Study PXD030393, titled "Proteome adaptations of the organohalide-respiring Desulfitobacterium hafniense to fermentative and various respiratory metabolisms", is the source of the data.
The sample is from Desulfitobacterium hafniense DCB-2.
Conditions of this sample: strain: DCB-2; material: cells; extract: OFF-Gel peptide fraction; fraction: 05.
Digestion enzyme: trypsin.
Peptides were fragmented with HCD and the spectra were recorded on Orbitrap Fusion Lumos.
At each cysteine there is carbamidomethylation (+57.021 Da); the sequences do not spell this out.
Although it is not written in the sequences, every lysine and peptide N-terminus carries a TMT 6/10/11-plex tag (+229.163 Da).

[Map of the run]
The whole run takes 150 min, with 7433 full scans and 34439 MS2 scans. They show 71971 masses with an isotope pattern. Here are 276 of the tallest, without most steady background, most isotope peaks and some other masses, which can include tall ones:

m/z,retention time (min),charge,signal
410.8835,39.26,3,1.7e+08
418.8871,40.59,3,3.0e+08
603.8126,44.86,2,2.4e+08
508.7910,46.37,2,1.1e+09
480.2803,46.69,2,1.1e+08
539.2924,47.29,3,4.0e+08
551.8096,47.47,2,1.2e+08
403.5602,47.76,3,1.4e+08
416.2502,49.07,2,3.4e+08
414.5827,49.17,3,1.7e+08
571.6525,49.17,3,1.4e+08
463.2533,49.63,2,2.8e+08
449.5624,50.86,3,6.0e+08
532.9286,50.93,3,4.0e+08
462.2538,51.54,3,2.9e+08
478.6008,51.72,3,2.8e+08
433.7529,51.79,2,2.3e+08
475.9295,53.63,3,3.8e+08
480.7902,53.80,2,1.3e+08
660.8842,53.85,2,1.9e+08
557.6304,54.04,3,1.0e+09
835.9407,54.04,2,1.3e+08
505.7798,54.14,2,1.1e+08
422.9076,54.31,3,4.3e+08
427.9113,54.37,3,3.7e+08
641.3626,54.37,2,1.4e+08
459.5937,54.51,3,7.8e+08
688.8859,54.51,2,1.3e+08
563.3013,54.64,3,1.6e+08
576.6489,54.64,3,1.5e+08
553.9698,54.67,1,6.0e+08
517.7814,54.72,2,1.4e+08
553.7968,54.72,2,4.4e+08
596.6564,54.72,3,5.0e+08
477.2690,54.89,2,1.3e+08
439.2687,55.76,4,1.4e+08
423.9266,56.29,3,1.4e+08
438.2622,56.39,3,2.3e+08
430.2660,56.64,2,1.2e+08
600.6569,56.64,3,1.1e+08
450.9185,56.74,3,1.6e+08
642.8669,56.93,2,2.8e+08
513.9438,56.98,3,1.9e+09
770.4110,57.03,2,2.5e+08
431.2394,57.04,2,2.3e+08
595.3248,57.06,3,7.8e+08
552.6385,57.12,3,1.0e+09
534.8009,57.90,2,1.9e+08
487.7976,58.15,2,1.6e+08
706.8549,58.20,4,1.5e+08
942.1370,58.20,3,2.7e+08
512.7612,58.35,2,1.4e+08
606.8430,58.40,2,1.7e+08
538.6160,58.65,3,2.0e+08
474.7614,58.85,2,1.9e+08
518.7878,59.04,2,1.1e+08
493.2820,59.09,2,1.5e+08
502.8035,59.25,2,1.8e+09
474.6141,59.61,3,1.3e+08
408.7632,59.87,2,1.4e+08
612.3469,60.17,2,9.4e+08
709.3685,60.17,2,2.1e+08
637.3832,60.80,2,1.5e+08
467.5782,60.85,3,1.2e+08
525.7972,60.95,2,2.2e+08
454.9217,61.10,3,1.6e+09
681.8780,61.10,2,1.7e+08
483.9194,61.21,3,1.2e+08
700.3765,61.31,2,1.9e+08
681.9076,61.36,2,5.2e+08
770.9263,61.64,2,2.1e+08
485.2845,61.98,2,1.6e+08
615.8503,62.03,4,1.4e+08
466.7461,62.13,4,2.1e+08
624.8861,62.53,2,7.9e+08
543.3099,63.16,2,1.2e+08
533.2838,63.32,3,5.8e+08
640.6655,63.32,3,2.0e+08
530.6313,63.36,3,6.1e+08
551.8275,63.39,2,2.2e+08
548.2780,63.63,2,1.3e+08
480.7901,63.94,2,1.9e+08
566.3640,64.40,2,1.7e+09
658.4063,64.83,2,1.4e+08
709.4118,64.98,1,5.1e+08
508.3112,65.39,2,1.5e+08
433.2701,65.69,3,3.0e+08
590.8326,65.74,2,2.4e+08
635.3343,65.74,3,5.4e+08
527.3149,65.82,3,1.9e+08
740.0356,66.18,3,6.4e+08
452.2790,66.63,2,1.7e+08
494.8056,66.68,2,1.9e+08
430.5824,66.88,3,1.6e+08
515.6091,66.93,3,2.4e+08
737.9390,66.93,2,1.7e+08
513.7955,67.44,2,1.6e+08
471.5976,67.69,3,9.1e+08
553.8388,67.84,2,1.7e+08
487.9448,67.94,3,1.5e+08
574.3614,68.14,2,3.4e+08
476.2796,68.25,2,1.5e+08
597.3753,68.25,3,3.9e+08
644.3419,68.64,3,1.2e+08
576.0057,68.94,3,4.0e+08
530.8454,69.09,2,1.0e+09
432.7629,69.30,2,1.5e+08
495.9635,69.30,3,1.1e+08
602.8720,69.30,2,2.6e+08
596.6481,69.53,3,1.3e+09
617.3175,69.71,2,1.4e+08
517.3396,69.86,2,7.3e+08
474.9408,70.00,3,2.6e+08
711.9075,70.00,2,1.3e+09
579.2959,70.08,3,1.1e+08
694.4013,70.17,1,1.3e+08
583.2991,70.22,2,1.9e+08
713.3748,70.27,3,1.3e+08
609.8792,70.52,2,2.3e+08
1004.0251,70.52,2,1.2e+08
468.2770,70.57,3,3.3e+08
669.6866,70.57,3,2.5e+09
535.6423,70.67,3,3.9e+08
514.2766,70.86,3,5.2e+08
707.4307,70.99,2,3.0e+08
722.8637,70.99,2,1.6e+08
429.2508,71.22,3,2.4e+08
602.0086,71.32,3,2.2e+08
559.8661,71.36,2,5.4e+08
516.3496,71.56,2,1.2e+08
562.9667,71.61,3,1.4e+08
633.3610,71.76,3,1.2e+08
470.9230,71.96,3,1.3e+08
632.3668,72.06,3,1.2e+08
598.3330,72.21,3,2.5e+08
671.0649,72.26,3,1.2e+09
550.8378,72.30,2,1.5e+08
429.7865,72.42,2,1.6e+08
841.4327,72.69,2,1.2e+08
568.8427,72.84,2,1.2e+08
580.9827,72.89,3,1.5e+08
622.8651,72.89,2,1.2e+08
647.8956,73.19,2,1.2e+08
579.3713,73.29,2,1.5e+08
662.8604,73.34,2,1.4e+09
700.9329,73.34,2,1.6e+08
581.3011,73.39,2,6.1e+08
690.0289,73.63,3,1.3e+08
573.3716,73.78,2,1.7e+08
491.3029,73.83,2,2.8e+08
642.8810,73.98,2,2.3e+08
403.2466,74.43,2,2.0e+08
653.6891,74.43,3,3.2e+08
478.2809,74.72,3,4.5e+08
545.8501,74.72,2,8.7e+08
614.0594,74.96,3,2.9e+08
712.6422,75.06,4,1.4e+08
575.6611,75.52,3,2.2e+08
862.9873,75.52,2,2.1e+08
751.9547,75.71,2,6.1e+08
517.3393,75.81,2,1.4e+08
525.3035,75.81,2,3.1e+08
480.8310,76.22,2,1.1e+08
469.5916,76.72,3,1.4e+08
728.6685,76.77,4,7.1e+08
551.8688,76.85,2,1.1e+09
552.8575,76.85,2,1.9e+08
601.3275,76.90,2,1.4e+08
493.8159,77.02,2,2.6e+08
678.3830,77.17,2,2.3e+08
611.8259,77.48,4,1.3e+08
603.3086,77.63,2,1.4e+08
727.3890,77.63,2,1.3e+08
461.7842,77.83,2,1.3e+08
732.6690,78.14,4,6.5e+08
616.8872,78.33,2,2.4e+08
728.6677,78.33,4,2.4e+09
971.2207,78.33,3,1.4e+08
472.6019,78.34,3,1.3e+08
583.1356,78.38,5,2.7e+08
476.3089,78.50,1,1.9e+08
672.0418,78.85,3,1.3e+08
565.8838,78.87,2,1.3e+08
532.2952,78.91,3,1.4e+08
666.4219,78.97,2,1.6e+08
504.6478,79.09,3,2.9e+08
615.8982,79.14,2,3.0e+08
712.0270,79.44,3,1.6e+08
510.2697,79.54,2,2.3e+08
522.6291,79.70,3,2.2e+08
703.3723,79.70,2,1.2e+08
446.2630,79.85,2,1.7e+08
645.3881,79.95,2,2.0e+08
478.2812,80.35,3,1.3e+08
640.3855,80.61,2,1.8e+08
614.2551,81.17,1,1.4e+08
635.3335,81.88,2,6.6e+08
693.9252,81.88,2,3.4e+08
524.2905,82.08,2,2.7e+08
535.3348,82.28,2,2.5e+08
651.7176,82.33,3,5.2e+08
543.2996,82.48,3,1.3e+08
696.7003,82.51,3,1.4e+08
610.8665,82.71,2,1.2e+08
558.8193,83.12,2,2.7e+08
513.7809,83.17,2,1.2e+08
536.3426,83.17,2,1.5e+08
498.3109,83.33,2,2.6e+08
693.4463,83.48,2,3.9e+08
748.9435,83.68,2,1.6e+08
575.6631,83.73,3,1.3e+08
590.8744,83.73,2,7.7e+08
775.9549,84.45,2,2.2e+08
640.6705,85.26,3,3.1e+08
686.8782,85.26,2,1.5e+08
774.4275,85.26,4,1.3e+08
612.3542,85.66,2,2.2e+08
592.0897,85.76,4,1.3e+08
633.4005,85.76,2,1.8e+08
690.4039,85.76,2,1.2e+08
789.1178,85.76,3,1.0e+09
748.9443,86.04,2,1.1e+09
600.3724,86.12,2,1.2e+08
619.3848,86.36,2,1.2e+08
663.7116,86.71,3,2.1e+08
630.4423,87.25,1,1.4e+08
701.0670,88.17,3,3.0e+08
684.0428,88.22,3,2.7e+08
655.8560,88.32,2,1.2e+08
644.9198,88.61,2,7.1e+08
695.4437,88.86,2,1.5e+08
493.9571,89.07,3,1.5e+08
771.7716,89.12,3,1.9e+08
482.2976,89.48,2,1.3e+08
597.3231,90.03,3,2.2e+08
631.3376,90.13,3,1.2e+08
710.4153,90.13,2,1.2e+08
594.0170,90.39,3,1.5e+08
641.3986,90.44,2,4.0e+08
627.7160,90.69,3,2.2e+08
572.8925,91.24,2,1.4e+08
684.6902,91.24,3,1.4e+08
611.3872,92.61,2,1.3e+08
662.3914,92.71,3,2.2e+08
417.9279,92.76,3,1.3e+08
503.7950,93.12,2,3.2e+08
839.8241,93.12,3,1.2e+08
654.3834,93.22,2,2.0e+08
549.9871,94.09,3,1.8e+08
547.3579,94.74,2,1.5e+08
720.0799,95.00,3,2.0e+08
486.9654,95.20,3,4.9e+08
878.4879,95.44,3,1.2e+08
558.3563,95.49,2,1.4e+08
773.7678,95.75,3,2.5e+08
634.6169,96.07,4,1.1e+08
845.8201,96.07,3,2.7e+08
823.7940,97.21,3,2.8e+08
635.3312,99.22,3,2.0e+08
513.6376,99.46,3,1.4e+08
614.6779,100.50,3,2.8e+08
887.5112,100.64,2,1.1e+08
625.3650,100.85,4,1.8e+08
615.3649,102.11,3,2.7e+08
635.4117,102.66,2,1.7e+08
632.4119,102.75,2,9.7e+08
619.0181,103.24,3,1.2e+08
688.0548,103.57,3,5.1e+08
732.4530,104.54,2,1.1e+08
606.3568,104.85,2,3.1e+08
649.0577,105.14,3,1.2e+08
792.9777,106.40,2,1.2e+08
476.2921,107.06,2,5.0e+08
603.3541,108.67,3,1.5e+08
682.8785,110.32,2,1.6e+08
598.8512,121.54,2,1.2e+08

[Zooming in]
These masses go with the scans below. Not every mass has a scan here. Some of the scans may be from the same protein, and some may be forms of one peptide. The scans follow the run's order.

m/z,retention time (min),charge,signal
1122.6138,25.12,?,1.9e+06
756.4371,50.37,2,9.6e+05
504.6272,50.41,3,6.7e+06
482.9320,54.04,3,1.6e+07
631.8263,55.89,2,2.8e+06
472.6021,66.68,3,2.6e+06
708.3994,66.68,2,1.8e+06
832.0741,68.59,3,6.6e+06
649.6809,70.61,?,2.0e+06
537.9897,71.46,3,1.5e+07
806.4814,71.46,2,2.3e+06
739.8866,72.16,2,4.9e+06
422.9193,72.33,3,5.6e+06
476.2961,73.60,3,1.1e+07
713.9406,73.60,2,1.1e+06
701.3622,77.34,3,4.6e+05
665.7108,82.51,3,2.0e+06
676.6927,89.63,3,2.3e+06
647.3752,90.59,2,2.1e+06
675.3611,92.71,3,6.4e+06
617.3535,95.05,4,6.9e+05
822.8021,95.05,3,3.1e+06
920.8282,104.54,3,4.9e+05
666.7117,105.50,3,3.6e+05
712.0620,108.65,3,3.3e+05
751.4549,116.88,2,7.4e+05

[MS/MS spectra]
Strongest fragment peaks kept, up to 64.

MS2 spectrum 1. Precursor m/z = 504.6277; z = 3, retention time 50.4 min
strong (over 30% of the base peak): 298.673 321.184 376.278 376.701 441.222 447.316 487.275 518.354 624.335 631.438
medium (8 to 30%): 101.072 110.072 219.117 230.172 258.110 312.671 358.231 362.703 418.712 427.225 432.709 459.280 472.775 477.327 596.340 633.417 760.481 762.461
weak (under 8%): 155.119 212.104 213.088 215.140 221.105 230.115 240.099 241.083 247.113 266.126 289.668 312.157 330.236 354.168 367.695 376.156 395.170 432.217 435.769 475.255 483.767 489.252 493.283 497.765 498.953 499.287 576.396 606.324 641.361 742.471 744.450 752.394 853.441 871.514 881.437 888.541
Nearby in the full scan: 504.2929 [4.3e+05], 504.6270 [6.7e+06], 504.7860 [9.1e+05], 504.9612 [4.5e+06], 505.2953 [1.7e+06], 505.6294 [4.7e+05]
Suggested sequence: QEHQEIAAK
Estimated probability: 99%
From: Nuclease SbcCD subunit C (Dhaf_0760, B8FW38)
Peaks accounted for: [(518.354, "y3"), (624.335, "b3"), (487.275, "b2"), (376.701, "b4++"), (447.316, "y2"), (441.222, "b5++"), (631.438, "y4"), (376.278, "y1"), (312.671, "b3++"), (596.340, "a3"), (230.172, "cleaved tag"), (110.072, "immonium H"), (760.481, "y5"), (358.231, "b1"), (459.280, "a2"), (101.072, "immonium Q"), (432.709, "b5-NH3++"), (258.110, "int. QE"), (871.514, "y6-NH3"), (881.437, "b5"), (752.394, "b4"), (742.471, "y5-H2O"), (499.287, "precursor-NH3+++ isotope"), (240.099, "int. QE-H2O"), (230.115, "int. QE-CO"), (330.236, "a1"), (888.541, "y6"), (497.765, "b6++"), (498.953, "precursor-NH3+++"), (435.769, "y6-H2O++"), (266.126, "int. HQ"), (367.695, "b4-H2O++"), (432.217, "b5-H2O++"), (606.324, "b3-H2O"), (489.252, "b6-NH3++"), (853.441, "a5"), (395.170, "int. EHQ")]

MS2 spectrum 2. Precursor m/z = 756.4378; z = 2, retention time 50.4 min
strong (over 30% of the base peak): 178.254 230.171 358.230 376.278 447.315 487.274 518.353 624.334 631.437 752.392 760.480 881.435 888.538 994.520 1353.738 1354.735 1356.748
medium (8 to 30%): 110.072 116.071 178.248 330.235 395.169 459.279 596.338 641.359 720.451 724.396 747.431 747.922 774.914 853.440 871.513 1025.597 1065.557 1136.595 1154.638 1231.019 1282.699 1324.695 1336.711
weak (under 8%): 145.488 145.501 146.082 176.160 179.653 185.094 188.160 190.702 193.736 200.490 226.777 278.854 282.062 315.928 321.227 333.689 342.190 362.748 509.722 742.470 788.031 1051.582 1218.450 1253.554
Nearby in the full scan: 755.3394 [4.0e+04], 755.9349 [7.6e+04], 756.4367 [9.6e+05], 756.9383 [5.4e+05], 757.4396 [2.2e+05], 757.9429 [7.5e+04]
The same neutral mass as scan 1, in a different charge state and at about the same time. The peaks in common include that scan's b4, b5, y1, y2, y3, y4, y5 and y6.
Suggested sequence: QEHQEIAAK
Estimated probability: 99%
From: Nuclease SbcCD subunit C (Dhaf_0760, B8FW38)
Peaks accounted for: [(230.171, "cleaved tag"), (881.435, "b5"), (487.274, "b2"), (518.353, "y3"), (631.437, "y4"), (376.278, "y1"), (358.230, "b1"), (624.334, "b3"), (752.392, "b4"), (888.538, "y6"), (994.520, "b6"), (760.480, "y5"), (447.315, "y2"), (1065.557, "b7"), (1025.597, "y7"), (1154.638, "y8"), (1136.595, "b8"), (330.235, "a1"), (596.338, "a3"), (871.513, "y6-NH3"), (724.396, "a4"), (459.279, "a2"), (747.431, "precursor-H2O++"), (395.169, "int. EHQ"), (853.440, "a5"), (110.072, "immonium H"), (747.922, "precursor-NH3++"), (742.470, "y5-H2O")]

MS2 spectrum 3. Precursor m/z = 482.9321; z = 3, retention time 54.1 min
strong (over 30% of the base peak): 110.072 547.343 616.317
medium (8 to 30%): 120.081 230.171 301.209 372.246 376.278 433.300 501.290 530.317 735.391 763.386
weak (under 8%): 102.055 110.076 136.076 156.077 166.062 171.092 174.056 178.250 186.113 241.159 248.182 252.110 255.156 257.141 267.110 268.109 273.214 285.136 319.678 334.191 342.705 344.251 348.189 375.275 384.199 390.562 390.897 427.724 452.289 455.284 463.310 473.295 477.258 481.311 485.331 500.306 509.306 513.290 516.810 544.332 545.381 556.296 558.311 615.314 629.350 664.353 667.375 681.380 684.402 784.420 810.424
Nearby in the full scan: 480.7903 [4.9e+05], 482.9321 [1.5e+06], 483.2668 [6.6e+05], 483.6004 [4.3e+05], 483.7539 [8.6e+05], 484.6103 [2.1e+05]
Suggested sequence: AAEDFHNGK
Estimated probability: 99%
From: Nuclease SbcCD subunit C (Dhaf_0760, B8FW38)
Peaks accounted for: [(616.317, "b4"), (110.072, "immonium H"), (547.343, "y3"), (433.300, "y2"), (372.246, "b2"), (230.171, "cleaved tag"), (763.386, "b5"), (120.081, "immonium F"), (376.278, "y1"), (735.391, "a5"), (501.290, "b3"), (301.209, "b1"), (530.317, "y3-NH3"), (285.136, "int. FH"), (342.705, "y4++"), (273.214, "a1"), (334.191, "y4-NH3++"), (344.251, "a2"), (252.110, "int. HN"), (684.402, "y4"), (257.141, "int. FH-CO"), (102.055, "immonium E"), (473.295, "a3"), (477.258, "precursor-NH3+++"), (667.375, "y4-NH3")]

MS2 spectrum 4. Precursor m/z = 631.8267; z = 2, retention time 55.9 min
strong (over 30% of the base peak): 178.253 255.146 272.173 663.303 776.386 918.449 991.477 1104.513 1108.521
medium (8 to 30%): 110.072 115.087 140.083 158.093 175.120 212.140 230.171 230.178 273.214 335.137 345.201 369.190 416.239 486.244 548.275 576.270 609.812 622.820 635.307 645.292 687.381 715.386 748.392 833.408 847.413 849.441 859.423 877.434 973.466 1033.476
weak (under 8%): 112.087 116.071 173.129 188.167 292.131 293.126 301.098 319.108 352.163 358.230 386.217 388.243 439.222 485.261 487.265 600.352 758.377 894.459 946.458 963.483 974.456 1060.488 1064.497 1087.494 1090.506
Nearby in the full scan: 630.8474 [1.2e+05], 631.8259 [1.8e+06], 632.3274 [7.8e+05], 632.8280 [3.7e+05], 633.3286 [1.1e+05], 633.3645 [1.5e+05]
Suggested sequence: DACSLTNPR
Estimated probability: 99%
From: Iron-containing alcohol dehydrogenase (Dhaf_0514, B8FUT5)
Peaks accounted for: [(255.146, "y2-NH3"), (918.449, "y8"), (663.303, "b4"), (272.173, "y2"), (776.386, "b5"), (991.477, "b7"), (345.201, "b1"), (859.423, "b6-H2O"), (576.270, "b3"), (175.120, "y1"), (877.434, "b6"), (369.190, "y3-NH3"), (748.392, "a5"), (230.171, "cleaved tag"), (635.307, "a4"), (158.093, "y1-NH3"), (847.413, "y7"), (416.239, "b2"), (622.820, "precursor-H2O++"), (548.275, "a3"), (849.441, "a6"), (645.292, "b4-H2O"), (973.466, "b7-H2O"), (687.381, "y6"), (388.243, "a2"), (600.352, "y5"), (963.483, "a7"), (487.265, "y4"), (386.217, "y3"), (301.098, "int. ACS-H2O"), (112.087, "immonium R-NH3"), (758.377, "b5-H2O"), (319.108, "int. ACS"), (974.456, "b7-NH3")]

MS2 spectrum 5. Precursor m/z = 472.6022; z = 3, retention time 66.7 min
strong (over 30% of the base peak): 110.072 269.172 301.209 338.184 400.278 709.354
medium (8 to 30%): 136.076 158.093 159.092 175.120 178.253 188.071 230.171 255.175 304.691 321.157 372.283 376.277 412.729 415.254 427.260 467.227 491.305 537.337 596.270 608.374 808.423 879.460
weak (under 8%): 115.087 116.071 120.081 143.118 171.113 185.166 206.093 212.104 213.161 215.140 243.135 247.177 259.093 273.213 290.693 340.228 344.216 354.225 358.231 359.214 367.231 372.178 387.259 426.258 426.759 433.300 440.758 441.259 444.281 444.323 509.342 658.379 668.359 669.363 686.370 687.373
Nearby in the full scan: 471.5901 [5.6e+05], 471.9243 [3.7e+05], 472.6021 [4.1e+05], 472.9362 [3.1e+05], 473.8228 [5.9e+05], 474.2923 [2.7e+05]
Suggested sequence: AVHAVIEEYR
Estimated probability: 99%
From: ABC3 transporter permease C-terminal domain-containing protein (Dhaf_1694, B8FPS6)
Peaks accounted for: [(400.278, "b2"), (269.172, "b3++"), (110.072, "immonium H"), (709.354, "y5"), (301.209, "b1"), (338.184, "y2"), (537.337, "b3"), (230.171, "cleaved tag"), (175.120, "y1"), (304.691, "b4++"), (808.423, "y6"), (596.270, "y4"), (372.283, "a2"), (136.076, "immonium Y"), (467.227, "y3"), (879.460, "y7"), (608.374, "b4"), (158.093, "y1-NH3"), (321.157, "y2-NH3"), (243.135, "int. IE"), (273.213, "a1"), (509.342, "a3"), (143.118, "int. AV-CO"), (259.093, "int. EE"), (372.178, "int. IEE"), (213.161, "int. VI"), (185.166, "int. VI-CO"), (171.113, "int. AV"), (354.225, "b5++"), (215.140, "int. IE-CO")]

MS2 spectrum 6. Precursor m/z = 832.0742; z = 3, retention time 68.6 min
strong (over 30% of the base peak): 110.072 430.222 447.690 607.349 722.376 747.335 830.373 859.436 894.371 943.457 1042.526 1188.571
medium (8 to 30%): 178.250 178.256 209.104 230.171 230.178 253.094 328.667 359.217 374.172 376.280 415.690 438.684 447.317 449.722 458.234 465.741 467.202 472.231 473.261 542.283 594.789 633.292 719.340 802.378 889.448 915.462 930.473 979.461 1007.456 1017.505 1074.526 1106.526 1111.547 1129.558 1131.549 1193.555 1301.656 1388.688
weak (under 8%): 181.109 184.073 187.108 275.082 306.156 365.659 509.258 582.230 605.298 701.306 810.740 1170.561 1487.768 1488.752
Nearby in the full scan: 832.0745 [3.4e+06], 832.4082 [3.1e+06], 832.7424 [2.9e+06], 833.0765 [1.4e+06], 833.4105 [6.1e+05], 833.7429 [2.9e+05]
Suggested sequence: ENCNM(+15.99)IVSLGGGSAHDCAK
Estimated probability: 99%
From: Iron-containing alcohol dehydrogenase (Dhaf_0514, B8FUT5)
Peaks accounted for: [(747.335, "b4"), (722.376, "y4"), (607.349, "y3"), (830.373, "b5-CH4SO"), (894.371, "b5"), (943.457, "b6-CH4SO"), (859.436, "y5"), (1188.571, "y10"), (110.072, "immonium H"), (1042.526, "b7-CH4SO"), (430.222, "y5++"), (633.292, "b3"), (1007.456, "b6"), (447.317, "y2"), (253.094, "int. HD"), (1388.688, "y12"), (473.261, "b2"), (1129.558, "b8-CH4SO"), (719.340, "a4"), (376.280, "y1"), (230.171, "cleaved tag"), (1131.549, "y9"), (1106.526, "b7"), (594.789, "y10++"), (930.473, "y6"), (1074.526, "y8"), (1017.505, "y7"), (1301.656, "y11"), (359.217, "b1"), (209.104, "int. AH"), (979.461, "a6"), (465.741, "y6++"), (1193.555, "b8"), (605.298, "a3"), (810.740, "precursor-CH4SO+++"), (187.108, "int. VS"), (275.082, "int. NC"), (509.258, "y7++"), (1170.561, "y10-H2O"), (1487.768, "y13"), (181.109, "int. AH-CO")]

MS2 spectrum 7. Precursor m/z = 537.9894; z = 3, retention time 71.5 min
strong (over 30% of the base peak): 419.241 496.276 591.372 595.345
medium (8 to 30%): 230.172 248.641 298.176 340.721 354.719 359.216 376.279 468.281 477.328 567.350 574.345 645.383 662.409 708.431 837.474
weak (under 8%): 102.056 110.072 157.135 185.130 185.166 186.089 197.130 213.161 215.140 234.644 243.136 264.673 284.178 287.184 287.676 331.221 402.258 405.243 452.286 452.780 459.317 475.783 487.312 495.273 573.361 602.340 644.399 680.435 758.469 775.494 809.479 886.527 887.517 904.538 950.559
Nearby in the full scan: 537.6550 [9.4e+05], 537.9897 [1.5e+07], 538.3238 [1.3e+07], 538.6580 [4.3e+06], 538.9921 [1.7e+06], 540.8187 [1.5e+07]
Suggested sequence: EHVIELANTK
Estimated probability: 99%
From: Flagellar hook-associated protein 3 (Dhaf_4194, B8FTV9)
Peaks accounted for: [(496.276, "b2"), (595.345, "b3"), (419.241, "b5++"), (591.372, "y3"), (662.409, "y4"), (298.176, "b3++"), (477.328, "y2"), (376.279, "y1"), (837.474, "b5"), (248.641, "b2++"), (354.719, "b4++"), (230.172, "cleaved tag"), (359.216, "b1"), (708.431, "b4"), (567.350, "a3"), (574.345, "y3-NH3"), (468.281, "a2"), (645.383, "y4-NH3"), (243.136, "int. IE"), (775.494, "y5"), (215.140, "int. IE-CO"), (904.538, "y6"), (573.361, "y3-H2O"), (475.783, "b6++"), (887.517, "y6-NH3"), (758.469, "y5-NH3"), (459.317, "y2-H2O"), (287.184, "y3-H2O++"), (644.399, "y4-H2O"), (185.166, "int. VI-CO"), (331.221, "a1"), (287.676, "y3-NH3++"), (809.479, "a5"), (110.072, "immonium H"), (886.527, "y6-H2O"), (157.135, "int. LA-CO"), (213.161, "int. VI"), (950.559, "b6"), (186.089, "int. AN"), (185.130, "int. LA"), (102.056, "immonium E"), (680.435, "a4")]

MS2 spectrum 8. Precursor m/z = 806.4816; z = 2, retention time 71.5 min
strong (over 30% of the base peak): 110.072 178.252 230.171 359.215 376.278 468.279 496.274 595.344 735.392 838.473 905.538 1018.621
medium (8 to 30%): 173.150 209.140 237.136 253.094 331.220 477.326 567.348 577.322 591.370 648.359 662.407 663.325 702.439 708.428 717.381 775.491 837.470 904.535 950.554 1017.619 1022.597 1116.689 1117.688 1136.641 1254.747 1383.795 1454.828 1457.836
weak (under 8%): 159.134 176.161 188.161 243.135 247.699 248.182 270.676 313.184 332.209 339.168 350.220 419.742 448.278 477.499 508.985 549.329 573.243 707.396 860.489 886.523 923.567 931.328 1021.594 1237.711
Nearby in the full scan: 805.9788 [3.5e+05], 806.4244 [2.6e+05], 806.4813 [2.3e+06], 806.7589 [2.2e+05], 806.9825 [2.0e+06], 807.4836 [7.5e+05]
The same neutral mass as scan 7, at another charge and at about the same time. Shared peaks include scan 7's b5, b6, y1, y2, y3, y4, y5 and y6.
Suggested sequence: EHVIELANTK
Estimated probability: 99%
From: Flagellar hook-associated protein 3 (Dhaf_4194, B8FTV9)
Peaks accounted for: [(496.274, "b2"), (230.171, "cleaved tag"), (359.215, "b1"), (595.344, "b3"), (110.072, "immonium H"), (468.279, "a2"), (376.278, "y1"), (477.326, "y2"), (331.220, "a1"), (662.407, "y4"), (837.470, "b5"), (567.348, "a3"), (708.428, "b4"), (775.491, "y5"), (1017.619, "y7"), (950.554, "b6"), (591.370, "y3"), (904.535, "y6"), (209.140, "int. HV-CO"), (237.136, "int. HV"), (1116.689, "y8"), (243.135, "int. IE"), (1021.594, "b7"), (886.523, "y6-H2O"), (350.220, "int. HVI")]

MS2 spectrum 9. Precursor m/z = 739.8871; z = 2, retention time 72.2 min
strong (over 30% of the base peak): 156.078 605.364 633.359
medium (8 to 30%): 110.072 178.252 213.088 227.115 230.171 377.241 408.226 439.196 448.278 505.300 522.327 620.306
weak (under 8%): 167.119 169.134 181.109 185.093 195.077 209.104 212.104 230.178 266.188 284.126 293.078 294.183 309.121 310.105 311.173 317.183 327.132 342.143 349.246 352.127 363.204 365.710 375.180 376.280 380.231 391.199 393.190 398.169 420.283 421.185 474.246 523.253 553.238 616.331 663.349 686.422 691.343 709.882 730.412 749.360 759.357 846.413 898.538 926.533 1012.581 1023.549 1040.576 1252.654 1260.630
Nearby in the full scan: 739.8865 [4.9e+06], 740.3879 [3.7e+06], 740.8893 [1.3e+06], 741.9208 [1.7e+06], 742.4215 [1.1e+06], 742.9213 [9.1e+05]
Suggested sequence: FAGQPPVNPDAH
Estimated probability: 99%
From: DUF1156 domain-containing protein (Dhaf_0638, B8FV57)
Peaks accounted for: [(633.359, "b4"), (156.078, "y1"), (605.364, "a4"), (110.072, "immonium H"), (227.115, "y2"), (505.300, "b3"), (408.226, "int. PPVN"), (230.171, "cleaved tag"), (439.196, "y4"), (377.241, "b1"), (448.278, "b2"), (620.306, "int. PPVNPD"), (213.088, "int. PD"), (730.412, "b5"), (1040.576, "b8"), (926.533, "b7"), (421.185, "y4-H2O"), (349.246, "a1"), (898.538, "a7"), (209.104, "y2-H2O"), (311.173, "int. PVN"), (284.126, "int. PDA"), (294.183, "int. PPV"), (846.413, "y8"), (420.283, "a2"), (1252.654, "b10"), (553.238, "y5"), (342.143, "y3"), (212.104, "int. NP"), (327.132, "int. NPD"), (185.093, "int. PD-CO"), (1012.581, "a8"), (398.169, "int. NPDA"), (1023.549, "b8-NH3"), (523.253, "int. PVNPD"), (749.360, "y7"), (616.331, "b4-NH3")]

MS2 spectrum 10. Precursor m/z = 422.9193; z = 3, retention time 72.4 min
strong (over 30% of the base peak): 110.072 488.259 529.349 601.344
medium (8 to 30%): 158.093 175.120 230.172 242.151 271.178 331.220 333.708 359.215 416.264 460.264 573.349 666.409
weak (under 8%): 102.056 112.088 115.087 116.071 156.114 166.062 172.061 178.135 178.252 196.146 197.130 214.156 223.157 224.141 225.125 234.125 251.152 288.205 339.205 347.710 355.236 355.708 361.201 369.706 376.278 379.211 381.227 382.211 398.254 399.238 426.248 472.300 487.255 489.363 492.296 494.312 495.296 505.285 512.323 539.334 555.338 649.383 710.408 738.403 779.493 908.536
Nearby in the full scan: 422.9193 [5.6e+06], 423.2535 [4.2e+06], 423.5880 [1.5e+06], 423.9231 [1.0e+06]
Suggested sequence: EEIHLQLR
Estimated probability: 99%
From: Rqc2 homolog RqcH (rqcH, B8FSE3)
Peaks accounted for: [(488.259, "b2"), (110.072, "immonium H"), (529.349, "y4"), (601.344, "b3"), (460.264, "a2"), (359.215, "b1"), (416.264, "y3"), (175.120, "y1"), (573.349, "a3"), (666.409, "y5"), (242.151, "int. LQ"), (158.093, "y1-NH3"), (333.708, "y5++"), (331.220, "a1"), (271.178, "y2-NH3"), (230.172, "cleaved tag"), (251.152, "int. IH"), (288.205, "y2"), (369.706, "b4++"), (223.157, "int. IH-CO"), (399.238, "y3-NH3"), (738.403, "b4"), (398.254, "y3-H2O"), (214.156, "int. LQ-CO"), (512.323, "y4-NH3"), (102.056, "immonium E"), (710.408, "a4"), (649.383, "y5-NH3"), (379.211, "int. HLQ"), (908.536, "y7"), (112.088, "immonium R-NH3"), (779.493, "y6"), (426.248, "b5++"), (355.236, "int. LQL"), (492.296, "int. IHLQ")]

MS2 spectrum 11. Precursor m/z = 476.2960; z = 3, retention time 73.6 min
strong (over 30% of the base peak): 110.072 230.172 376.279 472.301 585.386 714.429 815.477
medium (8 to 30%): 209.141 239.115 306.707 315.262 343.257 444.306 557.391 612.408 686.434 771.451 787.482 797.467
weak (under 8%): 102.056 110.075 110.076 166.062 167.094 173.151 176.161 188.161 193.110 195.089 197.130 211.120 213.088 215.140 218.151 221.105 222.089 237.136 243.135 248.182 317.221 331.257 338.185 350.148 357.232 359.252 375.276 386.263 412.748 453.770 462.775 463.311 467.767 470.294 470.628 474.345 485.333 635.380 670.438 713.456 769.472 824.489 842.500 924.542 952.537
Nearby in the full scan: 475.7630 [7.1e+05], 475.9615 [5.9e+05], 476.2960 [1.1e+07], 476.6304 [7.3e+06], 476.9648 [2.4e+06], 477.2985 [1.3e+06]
Suggested sequence: IEIETHVK
Estimated probability: 99%
From: Nuclease SbcCD subunit C (Dhaf_0760, B8FW38)
Peaks accounted for: [(376.279, "y1"), (472.301, "b2"), (110.072, "immonium H"), (714.429, "b4"), (585.386, "b3"), (815.477, "b5"), (230.172, "cleaved tag"), (306.707, "y3++"), (797.467, "b5-H2O"), (612.408, "y3"), (343.257, "b1"), (686.434, "a4"), (239.115, "int. TH"), (209.141, "int. HV-CO"), (557.391, "a3"), (787.482, "a5"), (315.262, "a1"), (444.306, "a2"), (713.456, "y4"), (102.056, "immonium E"), (237.136, "int. HV"), (357.232, "y4++"), (211.120, "int. TH-CO"), (842.500, "y5"), (215.140, "int. EI-CO"), (470.628, "precursor-H2O+++ isotope"), (338.185, "int. THV"), (359.252, "y1-NH3"), (221.105, "int. TH-H2O"), (243.135, "int. EI"), (470.294, "precursor-H2O+++"), (467.767, "b6-H2O++"), (952.537, "b6"), (412.748, "y5-H2O++"), (924.542, "a6"), (824.489, "y5-H2O")]

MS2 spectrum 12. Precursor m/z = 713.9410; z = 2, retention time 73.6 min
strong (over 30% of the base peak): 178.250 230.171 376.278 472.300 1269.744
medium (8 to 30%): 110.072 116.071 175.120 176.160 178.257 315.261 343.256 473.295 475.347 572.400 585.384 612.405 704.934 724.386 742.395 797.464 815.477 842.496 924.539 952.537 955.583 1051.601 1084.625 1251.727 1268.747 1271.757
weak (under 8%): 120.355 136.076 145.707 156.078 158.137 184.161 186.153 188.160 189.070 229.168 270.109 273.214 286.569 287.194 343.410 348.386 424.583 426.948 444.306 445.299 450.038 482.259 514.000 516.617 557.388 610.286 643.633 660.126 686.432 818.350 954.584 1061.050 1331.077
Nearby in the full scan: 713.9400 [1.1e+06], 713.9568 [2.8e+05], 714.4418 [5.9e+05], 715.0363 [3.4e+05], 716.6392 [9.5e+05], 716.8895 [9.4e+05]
Same neutral mass as scan 11, at another charge and at about the same time. The peaks in common include that scan's b1, b2, b3, b5, b6, y1, y3 and y5.
Suggested sequence: IEIETHVK
Estimated probability: 95%
From: Nuclease SbcCD subunit C (Dhaf_0760, B8FW38)
Peaks accounted for: [(230.171, "cleaved tag"), (376.278, "y1"), (472.300, "b2"), (475.347, "y2"), (343.256, "b1"), (952.537, "b6"), (815.477, "b5"), (110.072, "immonium H"), (612.405, "y3"), (585.384, "b3"), (315.261, "a1"), (842.496, "y5"), (1084.625, "y7"), (924.539, "a6"), (955.583, "y6"), (1051.601, "b7"), (797.464, "b5-H2O"), (704.934, "precursor-H2O++"), (557.388, "a3"), (444.306, "a2")]

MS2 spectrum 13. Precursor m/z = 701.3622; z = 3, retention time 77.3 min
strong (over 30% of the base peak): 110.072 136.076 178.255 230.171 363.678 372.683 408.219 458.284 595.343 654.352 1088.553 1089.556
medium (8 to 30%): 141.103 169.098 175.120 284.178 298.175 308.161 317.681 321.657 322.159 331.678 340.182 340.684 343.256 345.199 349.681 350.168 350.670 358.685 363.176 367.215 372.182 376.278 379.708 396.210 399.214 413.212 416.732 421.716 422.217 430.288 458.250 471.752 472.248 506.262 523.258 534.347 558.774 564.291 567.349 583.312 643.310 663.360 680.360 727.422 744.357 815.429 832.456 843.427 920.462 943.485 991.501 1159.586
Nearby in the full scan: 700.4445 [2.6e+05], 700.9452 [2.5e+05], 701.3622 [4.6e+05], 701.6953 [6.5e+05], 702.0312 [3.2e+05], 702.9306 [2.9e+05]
Suggested sequence: DLHYGQAPAGAEVFNAGR
Estimated probability: 99%
From: ABC3 transporter permease C-terminal domain-containing protein (Dhaf_1694, B8FPS6)
Peaks accounted for: [(110.072, "immonium H"), (595.343, "b3"), (458.284, "b2"), (230.171, "cleaved tag"), (1089.556, "y11 isotope"), (136.076, "immonium Y"), (1088.553, "y11"), (408.219, "b5++"), (345.199, "b1"), (298.175, "b3++"), (991.501, "y10"), (920.462, "y9"), (399.214, "b5-H2O++"), (472.248, "b6++"), (663.360, "y6"), (430.288, "a2"), (843.427, "b14++"), (379.708, "b4++"), (567.349, "a3"), (564.291, "y5"), (815.429, "b5"), (175.120, "y1"), (943.485, "b6"), (141.103, "int. AP-CO"), (169.098, "int. AP"), (1159.586, "y12")]

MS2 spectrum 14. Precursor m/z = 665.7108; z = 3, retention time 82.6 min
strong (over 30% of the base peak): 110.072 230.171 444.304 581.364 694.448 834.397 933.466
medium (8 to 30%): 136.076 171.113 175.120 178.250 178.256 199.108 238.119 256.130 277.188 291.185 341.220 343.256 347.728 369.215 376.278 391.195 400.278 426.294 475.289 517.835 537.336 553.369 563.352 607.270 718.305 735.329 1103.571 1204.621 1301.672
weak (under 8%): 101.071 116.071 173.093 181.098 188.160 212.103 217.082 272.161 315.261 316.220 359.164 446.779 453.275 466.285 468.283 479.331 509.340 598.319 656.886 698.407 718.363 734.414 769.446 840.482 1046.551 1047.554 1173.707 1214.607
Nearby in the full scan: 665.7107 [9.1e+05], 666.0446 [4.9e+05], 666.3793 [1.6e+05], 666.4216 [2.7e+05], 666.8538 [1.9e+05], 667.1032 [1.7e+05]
Suggested sequence: ITHLPTGIVVQSQ(+0.98)SER
Estimated probability: 95%
From: Peptide chain release factor 2 (prfB, B8FYY9)
Peaks accounted for: [(581.364, "b3"), (694.448, "b4"), (834.397, "y7"), (230.171, "cleaved tag"), (444.304, "b2"), (933.466, "y8"), (110.072, "immonium H"), (1103.571, "y10"), (553.369, "a3"), (735.329, "y6"), (238.119, "int. PTG-H2O"), (1301.672, "y12"), (291.185, "b3++"), (1204.621, "y11"), (175.120, "y1"), (256.130, "int. PTG"), (607.270, "y5"), (343.256, "b1"), (369.215, "int. LPTG"), (347.728, "b4++"), (475.289, "b7++"), (171.113, "int. GI"), (199.108, "int. PT"), (718.305, "y6-NH3"), (563.352, "b3-H2O"), (426.294, "b2-H2O"), (391.195, "y3"), (315.261, "a1"), (217.082, "int. SQ(+0.98)"), (1047.554, "y9 isotope"), (466.285, "b7-H2O++"), (446.779, "b6++"), (101.071, "immonium Q"), (181.098, "int. PT-H2O"), (272.161, "int. TGI"), (1046.551, "y9"), (468.283, "int. PTGIV"), (359.164, "y6-H2O++")]

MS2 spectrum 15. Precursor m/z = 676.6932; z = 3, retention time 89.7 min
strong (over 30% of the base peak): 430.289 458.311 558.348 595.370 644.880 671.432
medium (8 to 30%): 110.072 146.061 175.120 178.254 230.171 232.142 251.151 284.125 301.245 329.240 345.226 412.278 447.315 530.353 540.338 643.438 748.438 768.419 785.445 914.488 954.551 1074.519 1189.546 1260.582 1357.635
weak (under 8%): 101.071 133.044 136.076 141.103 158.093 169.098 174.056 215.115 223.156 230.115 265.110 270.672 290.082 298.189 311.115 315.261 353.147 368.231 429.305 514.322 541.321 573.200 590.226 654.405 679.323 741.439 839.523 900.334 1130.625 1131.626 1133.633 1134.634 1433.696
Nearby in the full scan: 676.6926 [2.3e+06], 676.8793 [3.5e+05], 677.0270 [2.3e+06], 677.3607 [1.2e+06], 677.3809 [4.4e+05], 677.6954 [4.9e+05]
Suggested sequence: VTQLPADCEW(+3.99)HLIGR
Estimated probability: 90%
From: Pyridoxal phosphate homeostasis protein (Dhaf_4047, B8FT41)
Peaks accounted for: [(558.348, "b3"), (671.432, "b4"), (595.370, "y5"), (458.311, "y4"), (430.289, "b2"), (230.171, "cleaved tag"), (345.226, "y3"), (110.072, "immonium H"), (232.142, "y2"), (329.240, "b1"), (1357.635, "y11"), (284.125, "int. PAD"), (530.353, "a3"), (785.445, "y6"), (175.120, "y1"), (643.438, "a4"), (1189.546, "y9"), (1074.519, "y8"), (768.419, "y6-NH3"), (954.551, "b7"), (301.245, "a1"), (540.338, "b3-H2O"), (1260.582, "y10"), (412.278, "b2-H2O"), (914.488, "y7"), (251.151, "int. HL"), (141.103, "int. PA-CO"), (133.044, "immonium C(cam)"), (169.098, "int. PA"), (215.115, "y2-NH3"), (223.156, "int. HL-CO"), (230.115, "int. TQ"), (541.321, "b3-NH3"), (158.093, "y1-NH3"), (839.523, "b6"), (679.323, "y11++"), (298.189, "y5++"), (290.082, "int. CE"), (101.071, "immonium Q"), (1433.696, "b10"), (573.200, "int. PADCE"), (654.405, "b4-NH3")]

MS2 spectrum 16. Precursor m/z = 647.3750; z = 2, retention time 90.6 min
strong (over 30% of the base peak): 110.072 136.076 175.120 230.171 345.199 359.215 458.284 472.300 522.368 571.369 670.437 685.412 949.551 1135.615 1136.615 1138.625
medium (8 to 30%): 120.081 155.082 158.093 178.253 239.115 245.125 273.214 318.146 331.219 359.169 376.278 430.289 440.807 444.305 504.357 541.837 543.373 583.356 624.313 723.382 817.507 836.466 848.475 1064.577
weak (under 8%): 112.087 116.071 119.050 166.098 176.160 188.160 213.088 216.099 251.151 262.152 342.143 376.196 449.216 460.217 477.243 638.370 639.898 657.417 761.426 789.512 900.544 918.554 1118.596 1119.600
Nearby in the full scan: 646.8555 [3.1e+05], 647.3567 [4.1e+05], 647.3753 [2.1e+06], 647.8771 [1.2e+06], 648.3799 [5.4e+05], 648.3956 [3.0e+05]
Suggested sequence: DLIVFTNSR
Estimated probability: 99%
From: Bacterial Pleckstrin homology domain-containing protein (Dhaf_2968, B8FYR8)
Peaks accounted for: [(571.369, "b3"), (230.171, "cleaved tag"), (345.199, "b1"), (670.437, "b4"), (458.284, "b2"), (949.551, "y8"), (175.120, "y1"), (120.081, "immonium F"), (723.382, "y6"), (817.507, "b5"), (543.373, "a3"), (836.466, "y7"), (430.289, "a2"), (624.313, "y5"), (158.093, "y1-NH3"), (359.169, "y3-NH3"), (245.125, "y2-NH3"), (262.152, "y2"), (460.217, "y4-NH3"), (638.370, "precursor-H2O++"), (216.099, "int. TN"), (918.554, "b6"), (376.196, "y3"), (477.243, "y4"), (789.512, "a5"), (112.087, "immonium R-NH3"), (900.544, "b6-H2O")]

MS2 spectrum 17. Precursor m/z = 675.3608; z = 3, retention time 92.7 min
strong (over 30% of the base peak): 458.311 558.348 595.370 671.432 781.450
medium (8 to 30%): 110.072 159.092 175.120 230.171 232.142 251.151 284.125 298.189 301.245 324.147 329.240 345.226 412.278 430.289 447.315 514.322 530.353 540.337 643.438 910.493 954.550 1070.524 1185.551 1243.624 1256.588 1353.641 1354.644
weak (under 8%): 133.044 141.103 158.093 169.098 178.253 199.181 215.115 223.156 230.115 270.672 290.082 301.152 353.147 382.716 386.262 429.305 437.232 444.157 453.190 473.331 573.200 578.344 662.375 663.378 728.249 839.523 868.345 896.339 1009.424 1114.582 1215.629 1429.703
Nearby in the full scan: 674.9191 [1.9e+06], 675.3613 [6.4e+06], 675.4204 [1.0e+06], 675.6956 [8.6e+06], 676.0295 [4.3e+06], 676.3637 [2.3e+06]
Against scan 15, the neutral mass is about 4.00 Da lighter. Shared peaks include scan 15's b6, b7, y1, y2, y3, y4, y5 and y5++. Shifted by that mass: that scan's b10 to 1429.703, y6 to 781.450, y7 to 910.493, y8 to 1070.524, y9 to 1185.551.
Suggested sequence: VTQLPADCEWHLIGR
Estimated probability: 99%
From: Pyridoxal phosphate homeostasis protein (Dhaf_4047, B8FT41)
Peaks accounted for: [(558.348, "b3"), (671.432, "b4"), (458.311, "y4"), (595.370, "y5"), (781.450, "y6"), (430.289, "b2"), (1354.644, "y11 isotope"), (159.092, "immonium W"), (110.072, "immonium H"), (1353.641, "y11"), (345.226, "y3"), (230.171, "cleaved tag"), (284.125, "int. PAD"), (1070.524, "y8"), (329.240, "b1"), (232.142, "y2"), (530.353, "a3"), (643.438, "a4"), (1185.551, "y9"), (954.550, "b7"), (1256.588, "y10"), (910.493, "y7"), (175.120, "y1"), (1243.624, "b9"), (251.151, "int. HL"), (540.337, "b3-H2O"), (301.245, "a1"), (412.278, "b2-H2O"), (298.189, "y5++"), (324.147, "int. WH"), (223.156, "int. HL-CO"), (169.098, "int. PA"), (141.103, "int. PA-CO"), (839.523, "b6"), (437.232, "int. WHL"), (215.115, "y2-NH3"), (133.044, "immonium C(cam)"), (230.115, "int. TQ"), (290.082, "int. CE"), (382.716, "y6-NH3++"), (573.200, "int. PADCE"), (444.157, "int. PADC"), (158.093, "y1-NH3"), (1429.703, "b10"), (578.344, "y5-NH3"), (1215.629, "a9"), (1114.582, "b8"), (453.190, "int. EWH")]

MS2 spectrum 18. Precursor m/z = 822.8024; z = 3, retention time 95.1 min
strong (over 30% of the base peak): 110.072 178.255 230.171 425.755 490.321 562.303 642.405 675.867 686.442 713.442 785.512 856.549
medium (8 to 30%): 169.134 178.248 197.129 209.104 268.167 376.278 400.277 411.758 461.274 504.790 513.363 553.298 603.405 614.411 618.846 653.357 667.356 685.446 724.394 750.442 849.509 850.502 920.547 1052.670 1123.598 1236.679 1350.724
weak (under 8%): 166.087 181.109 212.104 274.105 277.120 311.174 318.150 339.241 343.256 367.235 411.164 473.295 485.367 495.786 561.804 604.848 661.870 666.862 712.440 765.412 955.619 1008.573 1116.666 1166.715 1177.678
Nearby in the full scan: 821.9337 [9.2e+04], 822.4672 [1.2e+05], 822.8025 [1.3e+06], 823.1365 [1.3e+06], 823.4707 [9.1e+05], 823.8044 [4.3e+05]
Suggested sequence: LGLEAHASDLNPVAVM(+15.99)INK
Estimated probability: 99%
From: DUF1156 domain-containing protein (Dhaf_0638, B8FV57)
Peaks accounted for: [(713.442, "b5"), (562.303, "b9++"), (642.405, "b4"), (110.072, "immonium H"), (425.755, "b6++"), (856.549, "y6-CH4SO"), (230.171, "cleaved tag"), (686.442, "y4-CH4SO"), (675.867, "b11++"), (490.321, "y2"), (785.512, "y5-CH4SO"), (1052.670, "y8-CH4SO"), (850.502, "b6"), (1123.598, "b9"), (461.274, "b7++"), (603.405, "y3"), (504.790, "b8++"), (376.278, "y1"), (920.547, "y6"), (553.298, "b9-H2O++"), (169.134, "int. PV-CO"), (618.846, "b10++"), (1350.724, "b11"), (268.167, "int. PVA"), (667.356, "b11-NH3++"), (614.411, "a4"), (750.442, "y4"), (513.363, "b3"), (724.394, "b12++"), (685.446, "a5"), (209.104, "int. AH"), (197.129, "int. PV"), (849.509, "y5"), (1236.679, "b10"), (400.277, "b2"), (1116.666, "y8"), (411.164, "int. HASD"), (666.862, "b11-H2O++"), (367.235, "int. PVAV"), (181.109, "int. AH-CO"), (1008.573, "b8"), (343.256, "b1"), (495.786, "b8-H2O++"), (955.619, "y7-CH4SO"), (485.367, "a3"), (765.412, "b13-NH3++"), (1166.715, "y9-CH4SO"), (318.150, "int. AVM(+15.99)"), (473.295, "y2-NH3"), (311.174, "int. NPV"), (212.104, "int. NP"), (274.105, "int. ASD")]

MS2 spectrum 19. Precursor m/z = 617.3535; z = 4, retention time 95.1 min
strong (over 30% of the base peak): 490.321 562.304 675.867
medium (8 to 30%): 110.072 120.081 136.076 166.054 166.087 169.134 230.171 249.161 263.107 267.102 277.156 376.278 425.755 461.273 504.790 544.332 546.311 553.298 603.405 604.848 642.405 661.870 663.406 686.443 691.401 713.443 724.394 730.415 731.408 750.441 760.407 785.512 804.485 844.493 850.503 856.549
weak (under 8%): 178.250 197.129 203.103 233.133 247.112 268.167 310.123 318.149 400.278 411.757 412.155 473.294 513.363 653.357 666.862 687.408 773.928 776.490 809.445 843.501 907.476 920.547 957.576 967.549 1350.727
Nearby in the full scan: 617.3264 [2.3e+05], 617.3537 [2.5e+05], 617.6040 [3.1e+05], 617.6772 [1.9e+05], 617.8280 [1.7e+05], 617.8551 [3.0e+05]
The same neutral mass as scan 18, at another charge and at about the same time. Recurring here: scan 18's b11, b11++, b12++, y1, y2, y3, y4 and y6.
Suggested sequence: LGLEAHASDLNPVAVM(+15.99)INK
Estimated probability: 99%
From: DUF1156 domain-containing protein (Dhaf_0638, B8FV57)
Peaks accounted for: [(675.867, "b11++"), (562.304, "b9++"), (490.321, "y2"), (376.278, "y1"), (603.405, "y3"), (713.443, "b5"), (230.171, "cleaved tag"), (425.755, "b6++"), (686.443, "y4-CH4SO"), (110.072, "immonium H"), (642.405, "b4"), (169.134, "int. PV-CO"), (461.273, "b7++"), (856.549, "y6-CH4SO"), (724.394, "b12++"), (504.790, "b8++"), (750.441, "y4"), (553.298, "b9-H2O++"), (785.512, "y5-CH4SO"), (850.503, "b6"), (666.862, "b11-H2O++"), (197.129, "int. PV"), (920.547, "y6"), (268.167, "int. PVA"), (400.278, "b2"), (809.445, "b14++"), (773.928, "b13++"), (1350.727, "b11"), (473.294, "y2-NH3"), (247.112, "int. VM(+15.99)"), (513.363, "b3"), (318.149, "int. AVM(+15.99)")]

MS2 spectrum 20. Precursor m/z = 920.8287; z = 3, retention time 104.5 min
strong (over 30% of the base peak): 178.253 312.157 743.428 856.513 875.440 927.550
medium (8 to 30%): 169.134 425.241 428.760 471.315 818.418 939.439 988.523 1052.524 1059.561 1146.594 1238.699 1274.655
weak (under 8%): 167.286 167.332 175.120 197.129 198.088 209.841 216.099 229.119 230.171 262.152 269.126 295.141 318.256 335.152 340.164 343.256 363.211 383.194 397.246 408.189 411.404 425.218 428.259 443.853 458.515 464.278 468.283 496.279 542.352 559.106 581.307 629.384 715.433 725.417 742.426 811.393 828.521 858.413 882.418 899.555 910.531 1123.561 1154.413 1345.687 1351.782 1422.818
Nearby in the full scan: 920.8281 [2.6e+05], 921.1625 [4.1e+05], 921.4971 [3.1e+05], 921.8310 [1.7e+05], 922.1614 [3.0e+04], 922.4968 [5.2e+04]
Suggested sequence: LQASNIAPVDLAQSAIGPGM(+15.99)GVYSR
Estimated probability: 99%
From: DUF1156 domain-containing protein (Dhaf_0638, B8FV57)
Peaks accounted for: [(927.550, "b7"), (312.157, "int. PVD"), (875.440, "y9-CH4SO"), (743.428, "b5"), (856.513, "b6"), (988.523, "y10-CH4SO"), (818.418, "y8-CH4SO"), (939.439, "y9"), (1146.594, "y12-CH4SO"), (1238.699, "b10"), (1059.561, "y11-CH4SO"), (1052.524, "y10"), (471.315, "b2"), (425.241, "int. PVDL"), (169.134, "int. PV-CO"), (1274.655, "y13-CH4SO"), (629.384, "b4"), (882.418, "y8"), (383.194, "int. APVD"), (828.521, "a6"), (542.352, "b3"), (230.171, "cleaved tag"), (425.218, "y3"), (175.120, "y1"), (581.307, "y5"), (1351.782, "b11"), (1422.818, "b12"), (197.129, "int. PV"), (262.152, "y2"), (715.433, "a5"), (229.119, "int. DL"), (343.256, "b1"), (1123.561, "y11"), (198.088, "int. QS-H2O"), (1345.687, "y14-CH4SO"), (496.279, "int. PVDLA"), (725.417, "b5-H2O"), (910.531, "b7-NH3"), (408.189, "y3-NH3"), (899.555, "a7"), (216.099, "int. QS")]

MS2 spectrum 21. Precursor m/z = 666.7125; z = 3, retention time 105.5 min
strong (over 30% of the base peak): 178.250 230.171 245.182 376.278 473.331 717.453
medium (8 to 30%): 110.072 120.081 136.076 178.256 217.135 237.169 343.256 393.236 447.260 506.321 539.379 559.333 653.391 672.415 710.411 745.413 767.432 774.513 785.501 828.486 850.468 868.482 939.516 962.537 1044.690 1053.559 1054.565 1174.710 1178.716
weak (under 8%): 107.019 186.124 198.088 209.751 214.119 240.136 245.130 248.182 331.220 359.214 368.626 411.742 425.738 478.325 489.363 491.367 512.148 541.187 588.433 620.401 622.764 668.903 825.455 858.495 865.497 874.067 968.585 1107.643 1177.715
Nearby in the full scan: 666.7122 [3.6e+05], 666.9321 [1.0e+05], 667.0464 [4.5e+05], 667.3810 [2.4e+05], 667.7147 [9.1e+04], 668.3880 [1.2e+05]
Suggested sequence: YIFGGTANVEPFPK
Estimated probability: 99%
From: Flagellar hook-associated protein 3 (Dhaf_4194, B8FTV9)
Peaks accounted for: [(473.331, "y2"), (230.171, "cleaved tag"), (376.278, "y1"), (717.453, "y4"), (217.135, "int. PF-CO"), (120.081, "immonium F"), (506.321, "b2"), (767.432, "b5"), (1054.565, "b8 isotope"), (868.482, "b6"), (939.516, "b7"), (393.236, "b1"), (1053.559, "b8"), (653.391, "b3"), (850.468, "b6-H2O"), (136.076, "immonium Y"), (710.411, "b4"), (237.169, "y2++"), (828.486, "y5-H2O"), (620.401, "y3"), (186.124, "int. NV-CO"), (245.130, "int. PF"), (214.119, "int. NV"), (478.325, "a2")]

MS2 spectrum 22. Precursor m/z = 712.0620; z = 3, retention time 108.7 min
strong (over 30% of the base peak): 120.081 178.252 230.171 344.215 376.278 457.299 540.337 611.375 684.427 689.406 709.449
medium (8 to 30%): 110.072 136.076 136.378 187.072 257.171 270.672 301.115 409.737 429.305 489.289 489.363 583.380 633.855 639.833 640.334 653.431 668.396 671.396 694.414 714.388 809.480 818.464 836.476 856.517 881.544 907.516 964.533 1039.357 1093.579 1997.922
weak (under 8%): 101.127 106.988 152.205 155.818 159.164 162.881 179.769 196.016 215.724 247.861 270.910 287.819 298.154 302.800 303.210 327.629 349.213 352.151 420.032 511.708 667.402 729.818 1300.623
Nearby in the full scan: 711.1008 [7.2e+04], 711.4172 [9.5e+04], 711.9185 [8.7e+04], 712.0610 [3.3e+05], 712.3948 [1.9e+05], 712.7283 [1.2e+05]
Suggested sequence: SATLSFAGENAFGYLK
Estimated probability: 99%
From: Peptide chain release factor 2 (prfB, B8FYY9)
Peaks accounted for: [(120.081, "immonium F"), (230.171, "cleaved tag"), (709.449, "y4"), (376.278, "y1"), (689.406, "b5"), (856.517, "y5"), (671.396, "b5-H2O"), (489.363, "y2"), (907.516, "b7"), (489.289, "b3"), (818.464, "b6-H2O"), (1093.579, "b9"), (836.476, "b6"), (136.076, "immonium Y"), (301.115, "int. GEN"), (964.533, "b8"), (714.388, "y11-H2O++")]

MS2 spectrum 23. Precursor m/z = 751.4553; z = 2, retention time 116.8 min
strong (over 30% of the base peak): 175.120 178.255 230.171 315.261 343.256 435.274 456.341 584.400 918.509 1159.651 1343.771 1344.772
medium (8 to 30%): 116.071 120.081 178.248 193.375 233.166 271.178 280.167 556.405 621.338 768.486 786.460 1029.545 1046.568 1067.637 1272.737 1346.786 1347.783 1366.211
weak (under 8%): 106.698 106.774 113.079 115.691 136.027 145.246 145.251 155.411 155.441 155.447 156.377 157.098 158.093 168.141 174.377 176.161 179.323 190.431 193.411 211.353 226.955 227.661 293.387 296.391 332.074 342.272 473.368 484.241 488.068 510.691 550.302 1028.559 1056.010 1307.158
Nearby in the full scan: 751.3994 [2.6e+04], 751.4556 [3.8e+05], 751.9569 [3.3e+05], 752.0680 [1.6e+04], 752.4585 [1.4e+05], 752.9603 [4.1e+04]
Suggested sequence: IIQPSLADFLR
Estimated probability: 99%
From: Flagellar hook-associated protein 3 (Dhaf_4194, B8FTV9)
Peaks accounted for: [(230.171, "cleaved tag"), (435.274, "y3"), (343.256, "b1"), (1159.651, "y10"), (918.509, "y8"), (175.120, "y1"), (456.341, "b2"), (584.400, "b3"), (315.261, "a1"), (120.081, "immonium F"), (1046.568, "y9"), (1067.637, "b8"), (1029.545, "y9-NH3"), (768.486, "b5"), (271.178, "y2-NH3"), (621.338, "y5"), (556.405, "a3"), (1028.559, "y9-H2O"), (484.241, "int. PSLAD"), (550.302, "y4"), (158.093, "y1-NH3")]

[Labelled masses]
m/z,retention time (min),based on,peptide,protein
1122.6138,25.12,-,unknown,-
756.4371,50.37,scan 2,QEHQEIAAK,Nuclease SbcCD subunit C (B8FW38)
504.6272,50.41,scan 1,QEHQEIAAK,Nuclease SbcCD subunit C (B8FW38)
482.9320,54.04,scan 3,AAEDFHNGK,Nuclease SbcCD subunit C (B8FW38)
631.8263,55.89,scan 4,DACSLTNPR,Iron-containing alcohol dehydrogenase (B8FUT5)
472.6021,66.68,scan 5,AVHAVIEEYR,ABC3 transporter permease C-terminal domain-containing protein (B8FPS6)
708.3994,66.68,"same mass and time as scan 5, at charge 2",AVHAVIEEYR,ABC3 transporter permease C-terminal domain-containing protein (B8FPS6)
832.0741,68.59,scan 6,ENCNM(+15.99)IVSLGGGSAHDCAK,Iron-containing alcohol dehydrogenase (B8FUT5)
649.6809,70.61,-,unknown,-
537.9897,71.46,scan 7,EHVIELANTK,Flagellar hook-associated protein 3 (B8FTV9)
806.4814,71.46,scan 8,EHVIELANTK,Flagellar hook-associated protein 3 (B8FTV9)
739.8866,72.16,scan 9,FAGQPPVNPDAH,DUF1156 domain-containing protein (B8FV57)
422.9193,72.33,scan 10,EEIHLQLR,rqcH
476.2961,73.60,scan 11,IEIETHVK,Nuclease SbcCD subunit C (B8FW38)
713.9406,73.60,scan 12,IEIETHVK,Nuclease SbcCD subunit C (B8FW38)
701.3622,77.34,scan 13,DLHYGQAPAGAEVFNAGR,ABC3 transporter permease C-terminal domain-containing protein (B8FPS6)
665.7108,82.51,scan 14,ITHLPTGIVVQSQ(+0.98)SER,prfB
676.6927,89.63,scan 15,VTQLPADCEW(+3.99)HLIGR,Pyridoxal phosphate homeostasis protein (B8FT41)
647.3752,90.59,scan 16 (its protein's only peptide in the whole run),DLIVFTNSR,Bacterial Pleckstrin homology domain-containing protein (B8FYR8) (rests on one peptide)
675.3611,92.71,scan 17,VTQLPADCEWHLIGR,Pyridoxal phosphate homeostasis protein (B8FT41)
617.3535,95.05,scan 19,LGLEAHASDLNPVAVM(+15.99)INK,DUF1156 domain-containing protein (B8FV57)
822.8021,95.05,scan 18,LGLEAHASDLNPVAVM(+15.99)INK,DUF1156 domain-containing protein (B8FV57)
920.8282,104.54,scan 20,LQASNIAPVDLAQSAIGPGM(+15.99)GVYSR,DUF1156 domain-containing protein (B8FV57)
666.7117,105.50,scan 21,YIFGGTANVEPFPK,Flagellar hook-associated protein 3 (B8FTV9)
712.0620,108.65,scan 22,SATLSFAGENAFGYLK,prfB
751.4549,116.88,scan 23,IIQPSLADFLR,Flagellar hook-associated protein 3 (B8FTV9)

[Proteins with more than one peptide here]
- Scans 1, 2, 3, 11 and 12: 3 peptides of Nuclease SbcCD subunit C (Dhaf_0760, B8FW38). These scans cover residues 238-246, 744-752 and 967-974 of its 1165 residues.
- Scans 4 and 6: 2 peptides of Iron-containing alcohol dehydrogenase (Dhaf_0514, B8FUT5). These scans cover residues 91-109 and 364-372 of its 387 residues.
- Scans 5 and 13: 2 peptides of ABC3 transporter permease C-terminal domain-containing protein (Dhaf_1694, B8FPS6). These scans cover residues 75-84 and 461-478 of its 749 residues.
- Scans 7, 8, 21 and 23: 3 peptides of Flagellar hook-associated protein 3 (Dhaf_4194, B8FTV9). These scans cover residues 120-129, 134-147 and 317-327 of its 327 residues.
- Scans 9, 18, 19 and 20: 3 peptides of DUF1156 domain-containing protein (Dhaf_0638, B8FV57). These scans cover residues 133-151, 160-171 and 687-711 of its 906 residues.
- Scans 14 and 22: 2 peptides of Peptide chain release factor 2 (prfB, B8FYY9). These scans cover residues 176-191 and 262-277 of its 368 residues.